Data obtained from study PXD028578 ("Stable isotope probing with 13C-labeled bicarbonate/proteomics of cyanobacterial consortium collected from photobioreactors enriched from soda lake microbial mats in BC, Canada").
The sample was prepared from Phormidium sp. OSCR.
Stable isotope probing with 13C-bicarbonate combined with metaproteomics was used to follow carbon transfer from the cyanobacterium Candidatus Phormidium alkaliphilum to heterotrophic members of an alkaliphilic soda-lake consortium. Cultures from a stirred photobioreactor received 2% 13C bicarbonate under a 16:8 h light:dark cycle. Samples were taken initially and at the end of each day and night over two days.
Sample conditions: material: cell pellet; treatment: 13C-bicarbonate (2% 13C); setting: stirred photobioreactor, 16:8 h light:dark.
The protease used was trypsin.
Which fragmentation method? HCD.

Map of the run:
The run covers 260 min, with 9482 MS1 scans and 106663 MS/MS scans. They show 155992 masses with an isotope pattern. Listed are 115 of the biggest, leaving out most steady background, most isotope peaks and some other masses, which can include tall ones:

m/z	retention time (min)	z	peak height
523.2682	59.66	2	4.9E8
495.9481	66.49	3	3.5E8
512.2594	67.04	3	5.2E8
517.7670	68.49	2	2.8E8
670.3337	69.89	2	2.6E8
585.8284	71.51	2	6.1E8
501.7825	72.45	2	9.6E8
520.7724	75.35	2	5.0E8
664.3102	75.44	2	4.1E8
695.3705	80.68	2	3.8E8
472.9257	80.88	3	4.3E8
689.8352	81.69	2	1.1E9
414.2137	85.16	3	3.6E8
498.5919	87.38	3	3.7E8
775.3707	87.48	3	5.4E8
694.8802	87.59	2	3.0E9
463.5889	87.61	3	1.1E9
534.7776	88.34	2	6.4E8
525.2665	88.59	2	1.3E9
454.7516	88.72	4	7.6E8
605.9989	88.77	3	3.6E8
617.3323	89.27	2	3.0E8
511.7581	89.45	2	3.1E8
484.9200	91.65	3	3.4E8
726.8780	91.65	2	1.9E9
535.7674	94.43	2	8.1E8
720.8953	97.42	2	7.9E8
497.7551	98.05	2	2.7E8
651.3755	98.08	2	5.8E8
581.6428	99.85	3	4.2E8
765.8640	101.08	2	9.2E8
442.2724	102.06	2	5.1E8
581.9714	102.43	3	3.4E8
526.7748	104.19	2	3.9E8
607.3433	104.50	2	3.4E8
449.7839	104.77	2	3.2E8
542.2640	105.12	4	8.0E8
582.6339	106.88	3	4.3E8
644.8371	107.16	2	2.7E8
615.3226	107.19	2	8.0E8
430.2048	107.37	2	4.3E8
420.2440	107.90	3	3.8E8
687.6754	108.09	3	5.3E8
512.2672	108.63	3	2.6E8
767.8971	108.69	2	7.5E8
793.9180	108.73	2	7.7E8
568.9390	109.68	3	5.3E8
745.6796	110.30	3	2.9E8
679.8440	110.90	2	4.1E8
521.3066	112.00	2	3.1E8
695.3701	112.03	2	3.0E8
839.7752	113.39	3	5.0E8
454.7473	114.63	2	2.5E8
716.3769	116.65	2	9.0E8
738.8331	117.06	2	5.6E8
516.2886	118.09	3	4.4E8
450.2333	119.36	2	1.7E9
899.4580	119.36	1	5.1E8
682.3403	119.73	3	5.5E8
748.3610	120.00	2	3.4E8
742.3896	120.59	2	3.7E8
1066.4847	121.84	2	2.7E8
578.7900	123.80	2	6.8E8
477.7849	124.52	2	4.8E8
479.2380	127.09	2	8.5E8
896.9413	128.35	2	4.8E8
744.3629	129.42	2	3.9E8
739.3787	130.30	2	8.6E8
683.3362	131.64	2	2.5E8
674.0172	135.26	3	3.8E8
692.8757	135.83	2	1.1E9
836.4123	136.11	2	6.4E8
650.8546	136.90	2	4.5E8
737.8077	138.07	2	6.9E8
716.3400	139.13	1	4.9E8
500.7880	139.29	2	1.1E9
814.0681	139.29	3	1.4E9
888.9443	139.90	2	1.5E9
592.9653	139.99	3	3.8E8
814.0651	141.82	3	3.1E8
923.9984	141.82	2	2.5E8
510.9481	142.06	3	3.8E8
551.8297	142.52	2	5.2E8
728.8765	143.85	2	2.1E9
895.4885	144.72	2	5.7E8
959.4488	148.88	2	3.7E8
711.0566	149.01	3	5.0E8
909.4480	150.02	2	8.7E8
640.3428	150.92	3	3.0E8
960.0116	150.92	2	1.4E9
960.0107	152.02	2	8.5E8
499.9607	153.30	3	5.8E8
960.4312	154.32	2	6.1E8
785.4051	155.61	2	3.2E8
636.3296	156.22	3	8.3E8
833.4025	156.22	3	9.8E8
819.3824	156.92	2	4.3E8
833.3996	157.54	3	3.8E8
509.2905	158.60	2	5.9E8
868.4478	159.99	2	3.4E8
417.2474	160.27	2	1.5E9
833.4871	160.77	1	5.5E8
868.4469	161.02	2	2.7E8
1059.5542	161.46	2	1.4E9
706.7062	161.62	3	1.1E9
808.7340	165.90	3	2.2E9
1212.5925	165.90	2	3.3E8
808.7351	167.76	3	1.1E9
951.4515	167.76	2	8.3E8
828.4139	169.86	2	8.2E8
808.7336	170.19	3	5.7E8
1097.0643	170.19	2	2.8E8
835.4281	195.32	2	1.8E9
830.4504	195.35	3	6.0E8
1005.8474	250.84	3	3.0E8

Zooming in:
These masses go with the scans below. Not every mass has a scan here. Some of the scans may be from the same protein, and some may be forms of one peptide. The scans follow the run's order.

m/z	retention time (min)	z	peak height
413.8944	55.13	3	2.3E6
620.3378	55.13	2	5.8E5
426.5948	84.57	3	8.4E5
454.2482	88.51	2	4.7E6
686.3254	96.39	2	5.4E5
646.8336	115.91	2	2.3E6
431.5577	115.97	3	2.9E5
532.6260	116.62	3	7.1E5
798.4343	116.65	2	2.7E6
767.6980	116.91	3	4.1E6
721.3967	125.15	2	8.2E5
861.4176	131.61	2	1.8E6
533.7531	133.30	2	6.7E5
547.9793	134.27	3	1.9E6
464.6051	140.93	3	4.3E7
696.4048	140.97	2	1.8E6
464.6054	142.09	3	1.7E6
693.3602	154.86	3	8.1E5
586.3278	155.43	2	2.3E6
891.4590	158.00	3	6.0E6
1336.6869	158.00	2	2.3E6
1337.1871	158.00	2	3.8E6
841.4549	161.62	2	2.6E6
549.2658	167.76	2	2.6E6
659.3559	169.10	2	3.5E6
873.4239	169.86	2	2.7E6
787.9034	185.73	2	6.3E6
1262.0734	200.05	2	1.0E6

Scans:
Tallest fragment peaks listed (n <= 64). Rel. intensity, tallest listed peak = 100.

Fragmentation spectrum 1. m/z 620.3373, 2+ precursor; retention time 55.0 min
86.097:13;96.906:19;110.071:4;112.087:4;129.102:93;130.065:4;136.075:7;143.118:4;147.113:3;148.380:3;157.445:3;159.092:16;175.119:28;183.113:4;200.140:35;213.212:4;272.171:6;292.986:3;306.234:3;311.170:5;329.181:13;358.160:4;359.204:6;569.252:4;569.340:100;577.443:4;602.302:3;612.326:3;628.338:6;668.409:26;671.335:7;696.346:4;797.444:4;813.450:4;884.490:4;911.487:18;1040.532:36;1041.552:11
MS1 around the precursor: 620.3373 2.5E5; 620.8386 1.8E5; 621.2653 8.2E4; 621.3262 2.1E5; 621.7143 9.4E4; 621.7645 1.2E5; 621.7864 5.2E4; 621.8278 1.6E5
Sequences that fit: {"AKDNEIPISPR": "very high"}
Ions assigned: imm. L/I = 86.097 | imm. R-NH3 = 112.087 | y1+ = 175.119 | b2-NH3+ = 183.113 | b2+ = 200.140 | y2+ = 272.171 | y3+ = 359.204 | y5+ = 569.340 | b6+ = 671.335 | y9+ = 1040.532

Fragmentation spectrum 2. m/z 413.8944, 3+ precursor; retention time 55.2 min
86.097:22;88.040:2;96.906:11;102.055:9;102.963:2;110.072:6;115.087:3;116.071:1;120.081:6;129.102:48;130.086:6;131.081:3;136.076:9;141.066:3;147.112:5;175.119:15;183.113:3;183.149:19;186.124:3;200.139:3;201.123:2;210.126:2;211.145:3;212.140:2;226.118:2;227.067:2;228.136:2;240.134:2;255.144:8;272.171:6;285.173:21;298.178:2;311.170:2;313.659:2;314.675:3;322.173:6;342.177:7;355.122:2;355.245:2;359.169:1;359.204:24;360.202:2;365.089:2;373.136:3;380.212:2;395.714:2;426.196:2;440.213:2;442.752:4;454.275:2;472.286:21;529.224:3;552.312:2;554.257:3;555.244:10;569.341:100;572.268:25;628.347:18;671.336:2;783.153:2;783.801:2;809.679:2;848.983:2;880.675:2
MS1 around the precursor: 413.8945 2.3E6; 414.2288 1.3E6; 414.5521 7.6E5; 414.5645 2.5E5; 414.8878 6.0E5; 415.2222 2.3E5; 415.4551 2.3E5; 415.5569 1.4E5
The same neutral mass as scan 1, in a different charge state and at about the same time. Shared peaks include that scan's b2+, b6+, y1+, y2+, y3+ and y5+.
Sequences that fit: {"AKDNEIPISPR": "very high"}
Ions assigned: imm. L/I = 86.097 | imm. D = 88.040 | imm. E = 102.055 | y1+ = 175.119 | b2-NH3+ = 183.113 | IP-CO internal = 183.149 | b2+ = 200.139 | IS internal = 201.123 | IP internal = 211.145 | y4-NH3++ = 228.136 | y2-NH3+ = 255.144 | y2+ = 272.171 | y5++ = 285.173 | PIS internal = 298.178 | y3-NH3+ = 342.177 | y3+ = 359.204 | y4-H2O+ = 454.275 | y4+ = 472.286 | y5-NH3+ = 552.312 | y5+ = 569.341 | b6+ = 671.336

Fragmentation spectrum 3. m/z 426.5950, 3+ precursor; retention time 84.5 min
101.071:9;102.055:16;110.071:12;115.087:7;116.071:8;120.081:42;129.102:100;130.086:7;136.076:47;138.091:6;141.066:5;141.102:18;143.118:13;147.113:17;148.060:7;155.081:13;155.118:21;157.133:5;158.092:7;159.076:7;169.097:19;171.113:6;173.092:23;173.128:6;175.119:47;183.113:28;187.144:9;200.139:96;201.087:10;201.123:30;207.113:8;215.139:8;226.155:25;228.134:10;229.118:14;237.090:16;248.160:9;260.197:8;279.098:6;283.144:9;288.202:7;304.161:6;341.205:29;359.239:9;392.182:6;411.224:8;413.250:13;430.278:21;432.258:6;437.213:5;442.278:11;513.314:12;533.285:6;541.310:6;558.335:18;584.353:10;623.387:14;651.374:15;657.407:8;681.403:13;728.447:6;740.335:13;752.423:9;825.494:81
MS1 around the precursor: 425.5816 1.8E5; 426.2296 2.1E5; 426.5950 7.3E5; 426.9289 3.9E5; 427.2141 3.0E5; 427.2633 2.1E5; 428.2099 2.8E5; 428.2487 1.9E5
Sequences that fit: {"NLPKPAVQAALR": "very high"}
Ions assigned: imm. Q = 101.071 | y1-NH3+ = 158.092 | y1+ = 175.119 | a2+ = 200.139 | b2+ = 228.134 | y2+ = 288.202 | y3+ = 359.239 | y8++ = 413.250 | y4+ = 430.278 | y5-NH3+ = 541.310 | y5+ = 558.335 | y6+ = 657.407 | y7+ = 728.447 | y8+ = 825.494

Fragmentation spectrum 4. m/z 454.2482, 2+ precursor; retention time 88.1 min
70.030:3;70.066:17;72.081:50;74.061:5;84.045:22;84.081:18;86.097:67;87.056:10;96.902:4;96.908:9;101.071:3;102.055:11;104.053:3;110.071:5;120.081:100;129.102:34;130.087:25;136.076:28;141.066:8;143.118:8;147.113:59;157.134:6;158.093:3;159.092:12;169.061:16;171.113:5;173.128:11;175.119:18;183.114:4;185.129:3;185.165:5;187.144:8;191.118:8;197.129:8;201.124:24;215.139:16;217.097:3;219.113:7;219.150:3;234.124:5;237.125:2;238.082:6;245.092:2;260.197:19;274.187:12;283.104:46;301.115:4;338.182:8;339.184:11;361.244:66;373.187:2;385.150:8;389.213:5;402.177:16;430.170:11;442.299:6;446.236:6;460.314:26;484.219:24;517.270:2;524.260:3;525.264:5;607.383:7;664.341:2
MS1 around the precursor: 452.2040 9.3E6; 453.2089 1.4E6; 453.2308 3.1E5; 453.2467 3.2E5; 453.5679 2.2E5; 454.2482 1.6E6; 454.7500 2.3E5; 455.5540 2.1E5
Sequences that fit: {"EGNFVTLK": "high"}
Ions assigned: imm. V = 72.081 | imm. T = 74.061 | imm. E-H2O = 84.045 | imm. K-NH3 = 84.081 | imm. L/I = 86.097 | imm. N = 87.056 | a1+ = 102.055 | imm. F = 120.081 | y1-H2O+ = 129.102 | y1-NH3+ = 130.087 | y1+ = 147.113 | b2-H2O+ = 169.061 | VT-CO internal = 173.128 | VT-H2O internal = 183.114 | TL-CO internal = 187.144 | TL-H2O internal = 197.129 | VT internal = 201.124 | TL internal = 215.139 | y2+ = 260.197 | b3-H2O+ = 283.104 | b3+ = 301.115 | y3+ = 361.244 | b4-H2O+ = 430.170 | y4-H2O+ = 442.299 | y4+ = 460.314 | y5+ = 607.383

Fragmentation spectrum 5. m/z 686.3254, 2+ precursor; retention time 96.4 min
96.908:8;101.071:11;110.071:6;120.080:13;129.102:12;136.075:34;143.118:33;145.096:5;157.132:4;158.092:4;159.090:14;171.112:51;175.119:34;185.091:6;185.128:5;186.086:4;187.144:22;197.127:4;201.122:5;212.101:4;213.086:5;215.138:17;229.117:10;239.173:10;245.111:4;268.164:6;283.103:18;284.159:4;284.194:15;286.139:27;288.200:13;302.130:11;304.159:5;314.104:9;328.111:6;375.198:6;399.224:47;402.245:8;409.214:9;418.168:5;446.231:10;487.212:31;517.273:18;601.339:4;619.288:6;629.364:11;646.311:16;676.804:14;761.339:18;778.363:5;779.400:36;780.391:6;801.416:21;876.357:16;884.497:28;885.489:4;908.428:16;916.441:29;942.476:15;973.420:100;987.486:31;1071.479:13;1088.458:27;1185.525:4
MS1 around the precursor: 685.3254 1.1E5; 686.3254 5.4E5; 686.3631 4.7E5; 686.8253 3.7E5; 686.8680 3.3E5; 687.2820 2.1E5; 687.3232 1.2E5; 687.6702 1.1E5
Sequences that fit: {"LGIDPDDEAAARE": "very high"}
Ions assigned: a2+ = 143.118 | b2+ = 171.112 | b3+ = 284.194 | GID internal = 286.139 | y2+ = 304.159 | DPD internal = 328.111 | y3+ = 375.198 | b4+ = 399.224 | y4+ = 446.231 | y9++ = 487.212 | y5+ = 517.273 | y6+ = 646.311 | y7+ = 761.339 | y8+ = 876.357 | y9+ = 973.420 | y10+ = 1088.458

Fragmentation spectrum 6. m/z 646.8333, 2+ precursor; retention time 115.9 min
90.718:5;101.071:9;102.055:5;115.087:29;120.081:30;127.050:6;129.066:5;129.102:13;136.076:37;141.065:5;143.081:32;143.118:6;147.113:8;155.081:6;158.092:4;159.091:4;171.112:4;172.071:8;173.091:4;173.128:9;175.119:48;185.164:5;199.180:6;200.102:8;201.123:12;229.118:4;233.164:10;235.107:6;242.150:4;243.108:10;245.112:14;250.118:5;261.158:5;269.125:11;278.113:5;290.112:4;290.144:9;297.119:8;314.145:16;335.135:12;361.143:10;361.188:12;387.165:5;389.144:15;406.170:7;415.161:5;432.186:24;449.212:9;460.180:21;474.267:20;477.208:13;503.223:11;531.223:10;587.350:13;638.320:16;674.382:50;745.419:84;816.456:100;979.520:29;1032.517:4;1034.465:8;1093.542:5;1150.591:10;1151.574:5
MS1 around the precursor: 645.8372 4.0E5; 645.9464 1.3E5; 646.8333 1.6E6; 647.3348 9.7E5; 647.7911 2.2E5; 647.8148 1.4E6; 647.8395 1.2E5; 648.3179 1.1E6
Sequences that fit: {"AAGNYAASLLADR": "very high"}
Ions assigned: AG-CO internal = 101.071 | a2+ = 115.087 | AG internal = 129.066 | imm. Y = 136.076 | b2+ = 143.081 | y1-NH3+ = 158.092 | GN internal = 172.071 | SL-CO internal = 173.128 | y1+ = 175.119 | b3+ = 200.102 | SL internal = 201.123 | YA internal = 235.107 | AGN internal = 243.108 | NY-CO internal = 250.118 | NY internal = 278.113 | y2+ = 290.144 | b4-NH3+ = 297.119 | b4+ = 314.145 | GNY internal = 335.135 | AGNY internal = 406.170 | a5+ = 449.212 | b5-NH3+ = 460.180 | y4+ = 474.267 | b5+ = 477.208 | b6-NH3+ = 531.223 | y5+ = 587.350 | prec-NH3++ = 638.320 | y6+ = 674.382 | y7+ = 745.419 | y8+ = 816.456 | y9+ = 979.520 | y11+ = 1150.591

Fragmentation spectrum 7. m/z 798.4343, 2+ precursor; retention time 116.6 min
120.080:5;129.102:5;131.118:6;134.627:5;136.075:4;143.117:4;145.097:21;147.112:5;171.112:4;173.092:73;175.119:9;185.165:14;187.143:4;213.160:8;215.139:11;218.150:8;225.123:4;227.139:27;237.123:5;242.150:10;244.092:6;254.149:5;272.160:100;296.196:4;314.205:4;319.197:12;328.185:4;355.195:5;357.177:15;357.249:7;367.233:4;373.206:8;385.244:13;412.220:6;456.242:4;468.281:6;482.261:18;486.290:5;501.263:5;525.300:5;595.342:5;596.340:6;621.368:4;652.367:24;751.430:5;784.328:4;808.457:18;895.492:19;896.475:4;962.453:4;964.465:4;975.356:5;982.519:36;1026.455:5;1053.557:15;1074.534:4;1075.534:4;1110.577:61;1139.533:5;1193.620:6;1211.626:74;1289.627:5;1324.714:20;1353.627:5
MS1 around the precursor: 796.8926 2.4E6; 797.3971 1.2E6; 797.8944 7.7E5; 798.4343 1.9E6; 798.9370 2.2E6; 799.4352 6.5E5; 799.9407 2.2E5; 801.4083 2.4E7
Sequences that fit: {"TAVITGASSGVGLYTAK": "very high"}
Ions assigned: y1-H2O+ = 129.102 | imm. Y = 136.075 | AV-CO internal = 143.117 | a2+ = 145.097 | y1+ = 147.112 | AV internal = 171.112 | b2+ = 173.092 | VI-CO internal = 185.165 | IT-CO internal = 187.143 | VI internal = 213.160 | IT internal = 215.139 | y2+ = 218.150 | b3-H2O+ = 254.149 | b3+ = 272.160 | VIT-H2O internal = 296.196 | VIT internal = 314.205 | y3+ = 319.197 | a4+ = 357.249 | b4-H2O+ = 367.233 | b4+ = 385.244 | b5-H2O+ = 468.281 | y4+ = 482.261 | b5+ = 486.290 | b6-H2O+ = 525.300 | y5+ = 595.342 | b7-H2O+ = 596.340 | y6+ = 652.367 | y7+ = 751.430 | y8+ = 808.457 | y9+ = 895.492 | y10+ = 982.519 | y11+ = 1053.557 | y12+ = 1110.577 | y13-H2O+ = 1193.620 | y13+ = 1211.626 | y14+ = 1324.714

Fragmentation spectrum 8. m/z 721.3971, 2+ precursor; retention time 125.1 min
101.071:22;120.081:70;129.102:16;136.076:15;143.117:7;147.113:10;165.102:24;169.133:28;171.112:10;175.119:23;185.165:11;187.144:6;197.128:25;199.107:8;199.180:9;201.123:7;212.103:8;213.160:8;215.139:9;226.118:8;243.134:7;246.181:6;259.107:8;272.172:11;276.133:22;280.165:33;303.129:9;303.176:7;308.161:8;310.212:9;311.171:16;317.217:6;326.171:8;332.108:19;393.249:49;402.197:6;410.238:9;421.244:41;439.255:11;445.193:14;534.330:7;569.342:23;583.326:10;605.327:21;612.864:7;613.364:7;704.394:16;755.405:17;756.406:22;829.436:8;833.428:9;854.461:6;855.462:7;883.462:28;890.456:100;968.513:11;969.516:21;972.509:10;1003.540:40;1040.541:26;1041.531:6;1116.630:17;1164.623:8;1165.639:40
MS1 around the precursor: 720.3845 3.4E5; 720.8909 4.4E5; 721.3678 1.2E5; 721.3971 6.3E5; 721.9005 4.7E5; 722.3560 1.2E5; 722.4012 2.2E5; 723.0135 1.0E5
Sequences that fit: {"EPVLLGEVGSGSAVK": "very high"}
Ions assigned: y1-H2O+ = 129.102 | y1+ = 147.113 | a2+ = 199.107 | y2+ = 246.181 | SGSA internal = 303.129 | b3-H2O+ = 308.161 | PVL internal = 310.212 | y3+ = 317.217 | b3+ = 326.171 | b4-H2O+ = 421.244 | b4+ = 439.255 | b5-H2O+ = 534.330 | y7+ = 605.327 | y8+ = 704.394 | y9+ = 833.428 | y10+ = 890.456 | y11+ = 1003.540 | y12+ = 1116.630

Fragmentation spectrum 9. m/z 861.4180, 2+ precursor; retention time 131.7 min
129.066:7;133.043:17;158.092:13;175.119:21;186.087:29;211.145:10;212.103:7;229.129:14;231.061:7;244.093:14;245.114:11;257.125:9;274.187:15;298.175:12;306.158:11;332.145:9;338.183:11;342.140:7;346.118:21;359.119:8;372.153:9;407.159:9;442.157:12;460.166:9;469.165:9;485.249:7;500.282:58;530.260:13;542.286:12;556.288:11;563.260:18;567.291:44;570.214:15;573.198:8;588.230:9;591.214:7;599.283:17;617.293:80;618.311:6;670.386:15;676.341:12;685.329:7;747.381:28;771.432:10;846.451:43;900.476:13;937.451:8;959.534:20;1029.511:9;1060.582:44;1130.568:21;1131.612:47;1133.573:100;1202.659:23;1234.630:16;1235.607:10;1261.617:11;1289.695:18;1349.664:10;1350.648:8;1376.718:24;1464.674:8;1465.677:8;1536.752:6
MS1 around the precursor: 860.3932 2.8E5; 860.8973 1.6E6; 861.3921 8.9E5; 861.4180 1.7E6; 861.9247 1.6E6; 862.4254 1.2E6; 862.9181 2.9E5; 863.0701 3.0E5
Sequences that fit: {"NAC[+57.0215]SSAATIVAIQEMR": "very high"}
Ions assigned: imm. C(cam) = 133.043 | a2+ = 158.092 | y1+ = 175.119 | b2+ = 186.087 | y2+ = 306.158 | b3+ = 346.118 | y4+ = 563.260 | b6+ = 591.214 | y5+ = 676.341 | y6+ = 747.381 | y7+ = 846.451 | y8+ = 959.534 | y9+ = 1060.582 | y10+ = 1131.612 | y11+ = 1202.659 | y12+ = 1289.695 | y13+ = 1376.718 | y14+ = 1536.752

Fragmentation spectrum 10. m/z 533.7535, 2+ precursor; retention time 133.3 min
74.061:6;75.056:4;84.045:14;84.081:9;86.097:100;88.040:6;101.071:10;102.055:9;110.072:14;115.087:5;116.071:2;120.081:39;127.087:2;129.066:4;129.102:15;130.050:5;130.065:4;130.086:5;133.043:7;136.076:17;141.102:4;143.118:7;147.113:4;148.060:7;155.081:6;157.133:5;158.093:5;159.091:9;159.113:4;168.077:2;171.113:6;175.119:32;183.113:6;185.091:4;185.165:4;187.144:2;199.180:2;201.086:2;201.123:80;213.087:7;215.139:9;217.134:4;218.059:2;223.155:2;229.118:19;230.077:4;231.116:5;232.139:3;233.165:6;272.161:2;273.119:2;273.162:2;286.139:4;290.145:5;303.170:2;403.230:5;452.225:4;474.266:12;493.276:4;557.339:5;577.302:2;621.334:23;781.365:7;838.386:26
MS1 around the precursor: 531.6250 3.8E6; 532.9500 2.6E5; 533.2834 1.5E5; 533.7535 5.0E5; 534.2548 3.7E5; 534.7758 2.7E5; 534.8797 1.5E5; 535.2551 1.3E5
Sequences that fit: {"DLGC[+57.0215]FALDR": "very high"}
Ions assigned: imm. L/I = 86.097 | a1+ = 88.040 | imm. F = 120.081 | imm. C(cam) = 133.043 | LG-CO internal = 143.118 | y1-NH3+ = 158.093 | LG internal = 171.113 | y1+ = 175.119 | a2+ = 201.123 | GC[+57.0215] internal = 218.059 | b2+ = 229.118 | y2-NH3+ = 273.119 | b3+ = 286.139 | y2+ = 290.145 | y3+ = 403.230 | y4+ = 474.266 | y5+ = 621.334 | y6+ = 781.365 | y7+ = 838.386

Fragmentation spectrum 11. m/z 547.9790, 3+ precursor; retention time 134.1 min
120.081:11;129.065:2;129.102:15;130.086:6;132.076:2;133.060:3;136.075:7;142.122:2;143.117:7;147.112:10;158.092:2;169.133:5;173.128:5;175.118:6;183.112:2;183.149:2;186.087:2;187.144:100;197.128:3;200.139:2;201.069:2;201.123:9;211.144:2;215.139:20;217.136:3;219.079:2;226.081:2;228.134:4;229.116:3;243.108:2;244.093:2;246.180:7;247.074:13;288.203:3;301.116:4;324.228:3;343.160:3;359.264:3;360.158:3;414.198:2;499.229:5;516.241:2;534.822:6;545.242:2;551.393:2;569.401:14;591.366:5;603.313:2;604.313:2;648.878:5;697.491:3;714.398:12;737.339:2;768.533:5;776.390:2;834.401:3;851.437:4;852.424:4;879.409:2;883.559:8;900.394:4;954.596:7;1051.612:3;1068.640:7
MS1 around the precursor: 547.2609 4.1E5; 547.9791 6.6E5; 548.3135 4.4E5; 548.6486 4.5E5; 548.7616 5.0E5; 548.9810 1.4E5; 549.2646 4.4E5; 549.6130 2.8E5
Sequences that fit: {"TLMDINADAKPILVK": "very high"}
Ions assigned: y1-H2O+ = 129.102 | y1-NH3+ = 130.086 | y1+ = 147.112 | NA-CO internal = 158.092 | PI-CO internal = 183.149 | NA internal = 186.087 | a2+ = 187.144 | b2-H2O+ = 197.128 | AK internal = 200.139 | DI-CO internal = 201.123 | PI internal = 211.144 | b2+ = 215.139 | MD-CO internal = 219.079 | IN internal = 228.134 | DI internal = 229.116 | y2+ = 246.180 | MD internal = 247.074 | PIL internal = 324.228 | DIN internal = 343.160 | y3+ = 359.264 | LMD internal = 360.158 | DINA internal = 414.198 | y10++ = 534.822 | y5+ = 569.401 | y11++ = 591.366 | y12++ = 648.878 | y6+ = 697.491 | y13++ = 714.398 | y7+ = 768.533 | y8+ = 883.559 | y9+ = 954.596 | y10-NH3+ = 1051.612 | y10+ = 1068.640

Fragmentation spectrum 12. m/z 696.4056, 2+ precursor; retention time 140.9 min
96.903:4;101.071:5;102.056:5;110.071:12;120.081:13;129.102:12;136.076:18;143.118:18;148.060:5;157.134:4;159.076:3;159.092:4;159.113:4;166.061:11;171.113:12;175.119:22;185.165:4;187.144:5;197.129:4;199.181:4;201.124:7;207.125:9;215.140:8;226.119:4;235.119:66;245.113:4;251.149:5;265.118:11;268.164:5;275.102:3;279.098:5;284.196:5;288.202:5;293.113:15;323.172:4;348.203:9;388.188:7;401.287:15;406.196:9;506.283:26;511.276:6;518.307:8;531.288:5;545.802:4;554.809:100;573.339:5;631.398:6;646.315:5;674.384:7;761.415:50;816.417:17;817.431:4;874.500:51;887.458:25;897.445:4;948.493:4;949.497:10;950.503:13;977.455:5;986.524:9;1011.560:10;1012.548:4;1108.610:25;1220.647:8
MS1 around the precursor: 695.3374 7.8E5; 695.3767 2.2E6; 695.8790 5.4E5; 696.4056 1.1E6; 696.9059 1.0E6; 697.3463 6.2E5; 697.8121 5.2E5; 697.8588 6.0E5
Sequences that fit: {"LGIPHISTGDILR": "very high"}
Ions assigned: imm. H = 110.071 | a2+ = 143.118 | TG internal = 159.076 | b2+ = 171.113 | y1+ = 175.119 | IS internal = 201.124 | PH-CO internal = 207.125 | PH internal = 235.119 | HI internal = 251.149 | GIP internal = 268.164 | b3+ = 284.196 | y2+ = 288.202 | IPH internal = 348.203 | y3+ = 401.287 | y9++ = 506.283 | b5+ = 518.307 | y10-H2O++ = 545.802 | y10++ = 554.809 | y5+ = 573.339 | b6+ = 631.398 | y6+ = 674.384 | y7+ = 761.415 | y8+ = 874.500 | y9+ = 1011.560 | y10+ = 1108.610

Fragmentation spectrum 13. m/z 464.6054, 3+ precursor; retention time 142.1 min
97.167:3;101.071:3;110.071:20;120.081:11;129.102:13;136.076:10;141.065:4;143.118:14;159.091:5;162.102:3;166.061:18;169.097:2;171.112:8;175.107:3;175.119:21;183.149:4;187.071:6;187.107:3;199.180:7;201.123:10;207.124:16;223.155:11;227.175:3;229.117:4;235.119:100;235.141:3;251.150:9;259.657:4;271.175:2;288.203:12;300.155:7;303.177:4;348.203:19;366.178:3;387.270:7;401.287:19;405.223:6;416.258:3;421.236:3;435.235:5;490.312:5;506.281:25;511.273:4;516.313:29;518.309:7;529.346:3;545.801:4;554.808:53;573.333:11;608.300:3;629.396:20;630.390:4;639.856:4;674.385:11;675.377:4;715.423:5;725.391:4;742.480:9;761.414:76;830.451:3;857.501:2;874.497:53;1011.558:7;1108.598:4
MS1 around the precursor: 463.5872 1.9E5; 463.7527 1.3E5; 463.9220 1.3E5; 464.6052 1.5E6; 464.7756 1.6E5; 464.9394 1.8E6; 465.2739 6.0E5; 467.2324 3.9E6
Same neutral mass as scan 12, in a different charge state. The peaks in common include scan 12's y5+, y6+, y7+, y8+, y9+, y9++, y10+ and y10++.
Sequences that fit: {"LGIPHISTGDILR": "very high"}
Ions assigned: imm. H = 110.071 | a2+ = 143.118 | b2+ = 171.112 | y1+ = 175.119 | IL-CO internal = 199.180 | IS internal = 201.123 | PH-CO internal = 207.124 | HI-CO internal = 223.155 | IL internal = 227.175 | DI internal = 229.117 | PH internal = 235.119 | HI internal = 251.150 | b5++ = 259.657 | y2-NH3+ = 271.175 | y2+ = 288.203 | IPH internal = 348.203 | y3+ = 401.287 | GIPH internal = 405.223 | PHIS internal = 435.235 | a5+ = 490.312 | y9++ = 506.281 | y4+ = 516.313 | b5+ = 518.309 | y10-H2O++ = 545.801 | y10++ = 554.808 | y5+ = 573.333 | y12++ = 639.856 | y6+ = 674.385 | y7+ = 761.414 | y8+ = 874.497 | y9+ = 1011.558 | y10+ = 1108.598

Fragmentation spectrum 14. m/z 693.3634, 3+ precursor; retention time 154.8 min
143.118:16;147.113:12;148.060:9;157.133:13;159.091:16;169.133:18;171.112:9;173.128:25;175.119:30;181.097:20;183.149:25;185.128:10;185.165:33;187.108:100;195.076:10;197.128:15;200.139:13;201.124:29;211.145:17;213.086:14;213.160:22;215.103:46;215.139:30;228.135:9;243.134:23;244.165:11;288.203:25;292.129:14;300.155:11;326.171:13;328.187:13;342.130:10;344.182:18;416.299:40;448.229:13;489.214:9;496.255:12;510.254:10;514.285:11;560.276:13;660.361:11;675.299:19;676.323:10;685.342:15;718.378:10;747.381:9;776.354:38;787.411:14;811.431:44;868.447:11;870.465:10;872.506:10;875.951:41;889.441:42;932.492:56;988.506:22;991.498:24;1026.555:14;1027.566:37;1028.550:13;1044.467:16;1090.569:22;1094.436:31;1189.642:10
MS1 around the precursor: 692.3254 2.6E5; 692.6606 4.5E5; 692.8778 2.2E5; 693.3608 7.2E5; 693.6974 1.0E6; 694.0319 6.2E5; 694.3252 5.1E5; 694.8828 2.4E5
Sequences that fit: {"HVPNPIEFGVVITDEQQR": "very high"}
Ions assigned: y1+ = 175.119 | b4+ = 448.229 | b9++ = 496.255 | y4+ = 560.276 | y5+ = 675.299 | y6+ = 776.354 | b7+ = 787.411 | y7+ = 889.441 | y8+ = 988.506 | b9+ = 991.498 | b10+ = 1090.569 | b11+ = 1189.642

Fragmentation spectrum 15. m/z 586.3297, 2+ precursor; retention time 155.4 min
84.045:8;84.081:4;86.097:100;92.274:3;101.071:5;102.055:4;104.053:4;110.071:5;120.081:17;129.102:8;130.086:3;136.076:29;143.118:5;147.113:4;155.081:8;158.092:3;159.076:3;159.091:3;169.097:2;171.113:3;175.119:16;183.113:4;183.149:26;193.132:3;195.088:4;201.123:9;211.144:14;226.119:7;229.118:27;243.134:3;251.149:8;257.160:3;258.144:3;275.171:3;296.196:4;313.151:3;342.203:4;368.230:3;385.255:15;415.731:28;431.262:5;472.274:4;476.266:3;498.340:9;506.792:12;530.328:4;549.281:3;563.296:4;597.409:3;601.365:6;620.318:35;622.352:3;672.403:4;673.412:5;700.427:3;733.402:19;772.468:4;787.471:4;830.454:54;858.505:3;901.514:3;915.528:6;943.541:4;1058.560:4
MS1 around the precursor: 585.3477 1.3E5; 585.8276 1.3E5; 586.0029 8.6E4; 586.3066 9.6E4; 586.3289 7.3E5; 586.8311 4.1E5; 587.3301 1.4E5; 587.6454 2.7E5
Sequences that fit: none found

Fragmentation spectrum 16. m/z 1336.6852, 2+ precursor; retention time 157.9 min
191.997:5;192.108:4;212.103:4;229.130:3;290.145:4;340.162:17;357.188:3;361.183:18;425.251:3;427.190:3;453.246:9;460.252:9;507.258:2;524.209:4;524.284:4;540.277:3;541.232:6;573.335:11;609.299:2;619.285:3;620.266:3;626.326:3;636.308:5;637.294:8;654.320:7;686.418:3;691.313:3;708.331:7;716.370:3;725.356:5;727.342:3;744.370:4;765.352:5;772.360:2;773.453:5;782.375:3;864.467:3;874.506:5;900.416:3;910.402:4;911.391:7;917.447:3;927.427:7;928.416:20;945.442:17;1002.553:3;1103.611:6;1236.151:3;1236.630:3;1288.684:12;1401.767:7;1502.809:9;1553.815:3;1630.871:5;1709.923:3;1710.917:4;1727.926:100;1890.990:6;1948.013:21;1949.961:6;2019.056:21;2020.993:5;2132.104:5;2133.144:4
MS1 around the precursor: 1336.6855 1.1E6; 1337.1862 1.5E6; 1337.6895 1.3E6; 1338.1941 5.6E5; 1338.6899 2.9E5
Sequences that fit: {"NSPNQIAGYPGATLGQTQTSILVADR": "very high"}
Ions assigned: PN internal = 212.103 | y2+ = 290.145 | PNQ internal = 340.162 | y3+ = 361.183 | SPNQ internal = 427.190 | PNQI internal = 453.246 | y4+ = 460.252 | b5-NH3+ = 524.209 | PNQIA internal = 524.284 | b5+ = 541.232 | y5+ = 573.335 | a6+ = 626.326 | b6-H2O+ = 636.308 | b6-NH3+ = 637.294 | b6+ = 654.320 | y6+ = 686.418 | b7-NH3+ = 708.331 | b7+ = 725.356 | b8-NH3+ = 765.352 | y7+ = 773.453 | b8+ = 782.375 | y17++ = 864.467 | y8+ = 874.506 | a9+ = 917.447 | b9-H2O+ = 927.427 | b9-NH3+ = 928.416 | b9+ = 945.442 | y9+ = 1002.553 | y10+ = 1103.611 | y24++ = 1236.151 | y12+ = 1288.684 | y13+ = 1401.767 | y14+ = 1502.809 | y16+ = 1630.871 | y17-H2O+ = 1709.923 | y17-H2O+ iso1 = 1710.917 | y17+ = 1727.926 | y18+ = 1890.990 | y19+ = 1948.013 | y20+ = 2019.056

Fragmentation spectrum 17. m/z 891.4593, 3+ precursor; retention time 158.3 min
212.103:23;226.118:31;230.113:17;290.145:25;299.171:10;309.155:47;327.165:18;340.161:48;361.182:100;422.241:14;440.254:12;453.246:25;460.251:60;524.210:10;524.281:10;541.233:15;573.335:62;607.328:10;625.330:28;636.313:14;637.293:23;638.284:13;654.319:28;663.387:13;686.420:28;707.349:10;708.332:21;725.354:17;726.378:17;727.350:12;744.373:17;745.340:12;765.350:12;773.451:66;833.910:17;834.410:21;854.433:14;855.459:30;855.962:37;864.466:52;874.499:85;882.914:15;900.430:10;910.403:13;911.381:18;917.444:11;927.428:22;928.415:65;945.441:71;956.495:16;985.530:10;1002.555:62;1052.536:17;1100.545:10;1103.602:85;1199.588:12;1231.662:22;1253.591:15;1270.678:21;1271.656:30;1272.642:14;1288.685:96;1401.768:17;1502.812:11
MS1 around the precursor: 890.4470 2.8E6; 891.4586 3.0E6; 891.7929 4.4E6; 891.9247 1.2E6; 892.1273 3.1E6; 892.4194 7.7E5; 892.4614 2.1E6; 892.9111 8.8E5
Same neutral mass as scan 16, at another charge and at about the same time. Shared peaks include that scan's y7+, y8+, y9+, y10+, y12+, y13+, y14+ and y17++.
Sequences that fit: {"NSPNQIAGYPGATLGQTQTSILVADR": "very high"}
Ions assigned: PN internal = 212.103 | PGA internal = 226.118 | QT internal = 230.113 | y2+ = 290.145 | LGQ internal = 299.171 | PGAT internal = 327.165 | PNQ internal = 340.161 | y3+ = 361.182 | PNQI internal = 453.246 | y4+ = 460.251 | b5-NH3+ = 524.210 | PNQIA internal = 524.281 | b5+ = 541.233 | y5+ = 573.335 | y11-H2O++ = 607.328 | b6-H2O+ = 636.313 | b6-NH3+ = 637.293 | b6+ = 654.319 | y6+ = 686.420 | b7-H2O+ = 707.349 | b7-NH3+ = 708.332 | b7+ = 725.354 | b8-NH3+ = 765.350 | y7+ = 773.451 | y17-H2O++ = 855.459 | y17-H2O++ iso1 = 855.962 | y17++ = 864.466 | y8+ = 874.499 | a9+ = 917.444 | b9-H2O+ = 927.428 | b9-NH3+ = 928.415 | b9+ = 945.441 | y9-NH3+ = 985.530 | y9+ = 1002.555 | y10+ = 1103.602 | y11+ = 1231.662 | b13-H2O+ = 1253.591 | y12-H2O+ = 1270.678 | y12-NH3+ = 1271.656 | y12+ = 1288.685 | y13+ = 1401.768 | y14+ = 1502.812

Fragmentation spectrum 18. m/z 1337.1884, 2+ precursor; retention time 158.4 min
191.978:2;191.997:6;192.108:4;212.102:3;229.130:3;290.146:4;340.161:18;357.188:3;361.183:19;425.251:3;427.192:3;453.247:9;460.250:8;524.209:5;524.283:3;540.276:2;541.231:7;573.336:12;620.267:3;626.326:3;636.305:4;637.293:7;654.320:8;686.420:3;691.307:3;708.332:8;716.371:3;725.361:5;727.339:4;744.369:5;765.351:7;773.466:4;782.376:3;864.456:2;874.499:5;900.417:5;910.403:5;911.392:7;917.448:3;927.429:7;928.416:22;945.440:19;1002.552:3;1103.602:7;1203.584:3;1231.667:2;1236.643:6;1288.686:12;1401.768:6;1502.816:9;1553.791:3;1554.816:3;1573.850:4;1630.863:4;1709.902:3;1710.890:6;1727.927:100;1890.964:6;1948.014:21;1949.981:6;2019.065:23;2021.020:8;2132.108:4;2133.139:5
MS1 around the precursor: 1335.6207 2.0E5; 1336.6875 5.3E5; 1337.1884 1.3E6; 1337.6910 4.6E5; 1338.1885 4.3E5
Sequences that fit: {"NSPNQIAGYPGATLGQTQTSILVADR isolated at M+1": "very high"}
Ions assigned: PN internal = 212.102 | y2+ = 290.146 | PNQ internal = 340.161 | y3+ = 361.183 | SPNQ internal = 427.192 | PNQI internal = 453.247 | y4+ = 460.250 | b5-NH3+ = 524.209 | PNQIA internal = 524.283 | b5+ = 541.231 | y5+ = 573.336 | a6+ = 626.326 | b6-H2O+ = 636.305 | b6-NH3+ = 637.293 | b6+ = 654.320 | y6+ = 686.420 | b7-NH3+ = 708.332 | b7+ = 725.361 | b8-NH3+ = 765.351 | b8+ = 782.376 | y17++ = 864.456 | y8+ = 874.499 | a9+ = 917.448 | b9-H2O+ = 927.429 | b9-NH3+ = 928.416 | b9+ = 945.440 | y9+ = 1002.552 | y10+ = 1103.602 | y11+ = 1231.667 | y12+ = 1288.686 | y13+ = 1401.768 | y14+ = 1502.816 | y15+ = 1573.850 | y16+ = 1630.863 | y17-H2O+ = 1709.902 | y17-NH3+ = 1710.890 | y17+ = 1727.927 | y19+ = 1948.014 | y20+ = 2019.065 | y21+ = 2132.108

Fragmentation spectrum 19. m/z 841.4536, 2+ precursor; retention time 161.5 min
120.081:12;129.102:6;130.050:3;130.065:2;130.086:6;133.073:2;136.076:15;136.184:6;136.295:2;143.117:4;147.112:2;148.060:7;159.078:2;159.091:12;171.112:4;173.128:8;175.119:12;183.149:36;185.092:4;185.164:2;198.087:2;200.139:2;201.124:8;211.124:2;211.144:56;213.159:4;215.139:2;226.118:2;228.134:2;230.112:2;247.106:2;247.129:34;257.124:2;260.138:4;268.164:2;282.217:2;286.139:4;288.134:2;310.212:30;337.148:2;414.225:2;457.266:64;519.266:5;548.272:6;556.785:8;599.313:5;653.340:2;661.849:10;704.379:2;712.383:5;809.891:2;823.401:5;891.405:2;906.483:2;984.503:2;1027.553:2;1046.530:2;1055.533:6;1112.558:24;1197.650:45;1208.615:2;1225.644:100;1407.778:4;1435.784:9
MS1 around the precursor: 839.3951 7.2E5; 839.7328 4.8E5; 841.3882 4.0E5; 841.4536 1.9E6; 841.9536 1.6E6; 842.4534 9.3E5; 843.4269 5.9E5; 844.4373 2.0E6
Sequences that fit: {"RAWANLQGSAGLPLVE": "very high"}
Ions assigned: y1-H2O+ = 130.050 | GL-CO internal = 143.117 | y1+ = 148.060 | SA internal = 159.078 | imm. W = 159.091 | GL internal = 171.112 | LP-CO internal = 183.149 | LV-CO internal = 185.164 | NL-CO internal = 200.139 | LP internal = 211.144 | LV internal = 213.159 | NL internal = 228.134 | y2+ = 247.129 | GLP internal = 268.164 | PLV internal = 310.212 | b3+ = 414.225 | y4+ = 457.266 | b10-H2O++ = 519.266 | b11-NH3++ = 548.272 | b11++ = 556.785 | b5+ = 599.313 | b13-NH3++ = 653.340 | b13++ = 661.849 | b6+ = 712.383 | b9+ = 984.503 | b10+ = 1055.533 | b11+ = 1112.558 | y12+ = 1197.650 | b12-NH3+ = 1208.615 | b12+ = 1225.644 | a14+ = 1407.778 | b14+ = 1435.784

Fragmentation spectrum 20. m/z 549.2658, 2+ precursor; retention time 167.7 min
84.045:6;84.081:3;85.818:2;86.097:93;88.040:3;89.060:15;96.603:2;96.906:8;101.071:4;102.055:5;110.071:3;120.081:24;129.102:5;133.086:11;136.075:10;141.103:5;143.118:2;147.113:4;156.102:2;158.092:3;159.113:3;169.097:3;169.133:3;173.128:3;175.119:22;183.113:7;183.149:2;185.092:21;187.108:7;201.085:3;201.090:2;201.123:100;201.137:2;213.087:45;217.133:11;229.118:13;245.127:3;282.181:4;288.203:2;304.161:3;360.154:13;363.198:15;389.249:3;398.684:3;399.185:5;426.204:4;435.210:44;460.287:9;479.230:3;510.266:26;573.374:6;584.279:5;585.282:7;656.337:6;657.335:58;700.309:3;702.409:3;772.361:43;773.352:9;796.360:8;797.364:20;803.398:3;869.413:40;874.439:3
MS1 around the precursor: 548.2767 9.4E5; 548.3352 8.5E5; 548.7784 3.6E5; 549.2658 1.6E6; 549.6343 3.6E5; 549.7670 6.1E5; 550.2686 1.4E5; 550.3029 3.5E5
Sequences that fit: {"DLPDFFSTR": "very high"}
Ions assigned: imm. L/I = 86.097 | a1+ = 88.040 | imm. F = 120.081 | y1-NH3+ = 158.092 | y1+ = 175.119 | PD-CO internal = 185.092 | a2+ = 201.123 | PD internal = 213.087 | b2+ = 229.118 | PDF internal = 360.154 | y3+ = 363.198 | y7-H2O++ = 426.204 | y7++ = 435.210 | y4+ = 510.266 | y5+ = 657.335 | y6+ = 772.361 | y7+ = 869.413
Likely interfering peptide: RLQEEFAAELATLR (3+), giving y2+ = 288.203 | y3+ = 389.249 | y4+ = 460.287 | y5+ = 573.374 | b5+ = 656.337 | y6+ = 702.409 | b6+ = 803.398 | b7+ = 874.439

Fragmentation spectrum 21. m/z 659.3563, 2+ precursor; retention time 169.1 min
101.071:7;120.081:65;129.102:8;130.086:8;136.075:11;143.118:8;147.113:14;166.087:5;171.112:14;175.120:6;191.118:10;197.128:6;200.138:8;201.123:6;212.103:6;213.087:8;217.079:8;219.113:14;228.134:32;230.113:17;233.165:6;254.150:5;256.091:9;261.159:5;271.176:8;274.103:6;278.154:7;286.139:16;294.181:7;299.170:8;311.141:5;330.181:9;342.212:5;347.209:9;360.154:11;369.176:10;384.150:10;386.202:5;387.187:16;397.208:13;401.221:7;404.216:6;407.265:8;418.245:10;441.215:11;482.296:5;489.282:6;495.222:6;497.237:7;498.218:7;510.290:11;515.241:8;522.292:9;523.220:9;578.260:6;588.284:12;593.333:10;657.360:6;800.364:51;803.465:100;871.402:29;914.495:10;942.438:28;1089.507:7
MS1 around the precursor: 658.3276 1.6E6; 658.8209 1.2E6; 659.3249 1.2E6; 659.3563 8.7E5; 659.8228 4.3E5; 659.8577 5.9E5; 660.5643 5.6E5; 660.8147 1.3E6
Sequences that fit: {"LGDTQPLADLFK": "very high"}
Ions assigned: imm. Q = 101.071 | imm. F = 120.081 | y1-H2O+ = 129.102 | y1-NH3+ = 130.086 | a2+ = 143.118 | y1+ = 147.113 | b2+ = 171.112 | GDT-H2O internal = 256.091 | GDT internal = 274.103 | b3+ = 286.139 | y2+ = 294.181 | b4-H2O+ = 369.176 | b4+ = 387.187 | PLAD internal = 397.208 | y3+ = 407.265 | b5-H2O+ = 497.237 | b5-NH3+ = 498.218 | PLADL internal = 510.290 | b5+ = 515.241 | y4+ = 522.292 | y5+ = 593.333 | PLADLF internal = 657.360 | y7+ = 803.465 | y8-NH3+ = 914.495
Likely interfering peptide: GGLFAAPDFYMK (2+), giving b3+ = 228.134 | y2+ = 278.154 | y3+ = 441.215 | y4+ = 588.284 | y6+ = 800.364 | y7+ = 871.402 | y8+ = 942.438 | y9+ = 1089.507

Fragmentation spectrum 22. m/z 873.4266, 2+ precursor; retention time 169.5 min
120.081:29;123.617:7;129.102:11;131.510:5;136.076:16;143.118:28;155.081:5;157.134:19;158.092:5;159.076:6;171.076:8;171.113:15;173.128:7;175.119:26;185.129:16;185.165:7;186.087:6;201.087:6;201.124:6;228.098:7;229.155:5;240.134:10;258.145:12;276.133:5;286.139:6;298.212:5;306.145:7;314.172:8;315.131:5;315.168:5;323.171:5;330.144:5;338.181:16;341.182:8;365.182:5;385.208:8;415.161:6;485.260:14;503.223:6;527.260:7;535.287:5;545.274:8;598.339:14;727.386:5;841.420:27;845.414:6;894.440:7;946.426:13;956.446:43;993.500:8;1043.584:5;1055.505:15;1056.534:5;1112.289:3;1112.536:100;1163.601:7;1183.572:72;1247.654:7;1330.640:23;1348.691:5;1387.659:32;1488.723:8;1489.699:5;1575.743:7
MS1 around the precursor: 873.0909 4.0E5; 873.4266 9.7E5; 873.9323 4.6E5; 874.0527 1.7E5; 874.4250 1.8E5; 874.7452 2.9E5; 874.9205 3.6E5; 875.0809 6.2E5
Sequences that fit: {"GLSTGFAGVDNELFYR": "very high"}
Ions assigned: imm. F = 120.081 | imm. Y = 136.076 | a2+ = 143.118 | y1-NH3+ = 158.092 | TG internal = 159.076 | b2+ = 171.113 | LS-CO internal = 173.128 | y1+ = 175.119 | LS internal = 201.124 | b3-H2O+ = 240.134 | b3+ = 258.145 | GFA internal = 276.133 | TGF internal = 306.145 | y2+ = 338.181 | b4-H2O+ = 341.182 | b6-H2O+ = 545.274 | y4+ = 598.339 | y5+ = 727.386 | y6+ = 841.420 | y7+ = 956.446 | y8+ = 1055.505 | y9+ = 1112.536 | y10+ = 1183.572 | y11+ = 1330.640 | y12+ = 1387.659 | y13+ = 1488.723 | y14+ = 1575.743

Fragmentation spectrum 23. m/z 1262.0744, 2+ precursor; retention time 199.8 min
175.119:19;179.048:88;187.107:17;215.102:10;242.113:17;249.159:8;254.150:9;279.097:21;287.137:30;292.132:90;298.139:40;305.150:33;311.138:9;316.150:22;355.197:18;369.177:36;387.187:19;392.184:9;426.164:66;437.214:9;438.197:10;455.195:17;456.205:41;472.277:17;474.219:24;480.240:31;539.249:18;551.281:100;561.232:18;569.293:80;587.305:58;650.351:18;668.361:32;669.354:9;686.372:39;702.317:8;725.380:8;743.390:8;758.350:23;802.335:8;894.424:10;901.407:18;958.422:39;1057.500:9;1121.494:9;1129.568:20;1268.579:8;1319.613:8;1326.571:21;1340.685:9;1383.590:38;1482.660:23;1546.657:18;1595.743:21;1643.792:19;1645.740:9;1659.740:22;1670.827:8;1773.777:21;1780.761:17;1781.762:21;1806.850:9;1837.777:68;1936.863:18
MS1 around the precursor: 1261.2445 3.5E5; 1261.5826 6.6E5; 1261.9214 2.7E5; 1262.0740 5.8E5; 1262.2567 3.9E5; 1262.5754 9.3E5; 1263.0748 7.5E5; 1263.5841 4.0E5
Sequences that fit: {"DVTASLVGPDAGKEM[+15.9949]GVYFDYIC[+57.0215]": "very high"}
Ions assigned: y1+ = 179.048 | a2+ = 187.107 | b2+ = 215.102 | VGP internal = 254.150 | DY internal = 279.097 | y2+ = 292.132 | b3-H2O+ = 298.139 | YF internal = 311.138 | b3+ = 316.150 | b4-H2O+ = 369.177 | b4+ = 387.187 | DYI internal = 392.184 | YFD internal = 426.164 | y3+ = 455.195 | b5-H2O+ = 456.205 | b5+ = 474.219 | FDYI internal = 539.249 | b6-H2O+ = 569.293 | b6+ = 587.305 | b7-H2O+ = 668.361 | b7+ = 686.372 | b8-H2O+ = 725.380 | b8+ = 743.390 | b17+ = 1643.792 | y16-CH4SO+ = 1773.777 | y15+ = 1780.761 | y15+ iso1 = 1781.762 | b18+ = 1806.850 | y16+ = 1837.777

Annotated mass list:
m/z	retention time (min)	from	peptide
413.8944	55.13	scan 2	AKDNEIPISPR
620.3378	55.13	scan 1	AKDNEIPISPR
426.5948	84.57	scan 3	NLPKPAVQAALR
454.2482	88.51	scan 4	EGNFVTLK
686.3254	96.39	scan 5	LGIDPDDEAAARE
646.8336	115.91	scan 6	AAGNYAASLLADR
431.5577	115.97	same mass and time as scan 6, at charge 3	AAGNYAASLLADR
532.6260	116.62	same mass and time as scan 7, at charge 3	TAVITGASSGVGLYTAK
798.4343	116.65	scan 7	TAVITGASSGVGLYTAK
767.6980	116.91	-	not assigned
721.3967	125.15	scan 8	EPVLLGEVGSGSAVK
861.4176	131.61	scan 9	NAC[+57.0215]SSAATIVAIQEMR
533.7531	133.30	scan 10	DLGC[+57.0215]FALDR
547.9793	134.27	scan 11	TLMDINADAKPILVK
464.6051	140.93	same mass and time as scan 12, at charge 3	LGIPHISTGDILR
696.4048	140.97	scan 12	LGIPHISTGDILR
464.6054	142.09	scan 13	LGIPHISTGDILR
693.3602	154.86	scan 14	HVPNPIEFGVVITDEQQR
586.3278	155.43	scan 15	not assigned
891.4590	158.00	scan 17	NSPNQIAGYPGATLGQTQTSILVADR
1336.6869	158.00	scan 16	NSPNQIAGYPGATLGQTQTSILVADR
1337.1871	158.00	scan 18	NSPNQIAGYPGATLGQTQTSILVADR isolated at M+1
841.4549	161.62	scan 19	RAWANLQGSAGLPLVE
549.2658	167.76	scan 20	DLPDFFSTR
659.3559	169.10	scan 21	LGDTQPLADLFK
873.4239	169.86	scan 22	GLSTGFAGVDNELFYR
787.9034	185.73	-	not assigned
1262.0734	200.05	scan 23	DVTASLVGPDAGKEM[+15.9949]GVYFDYIC[+57.0215]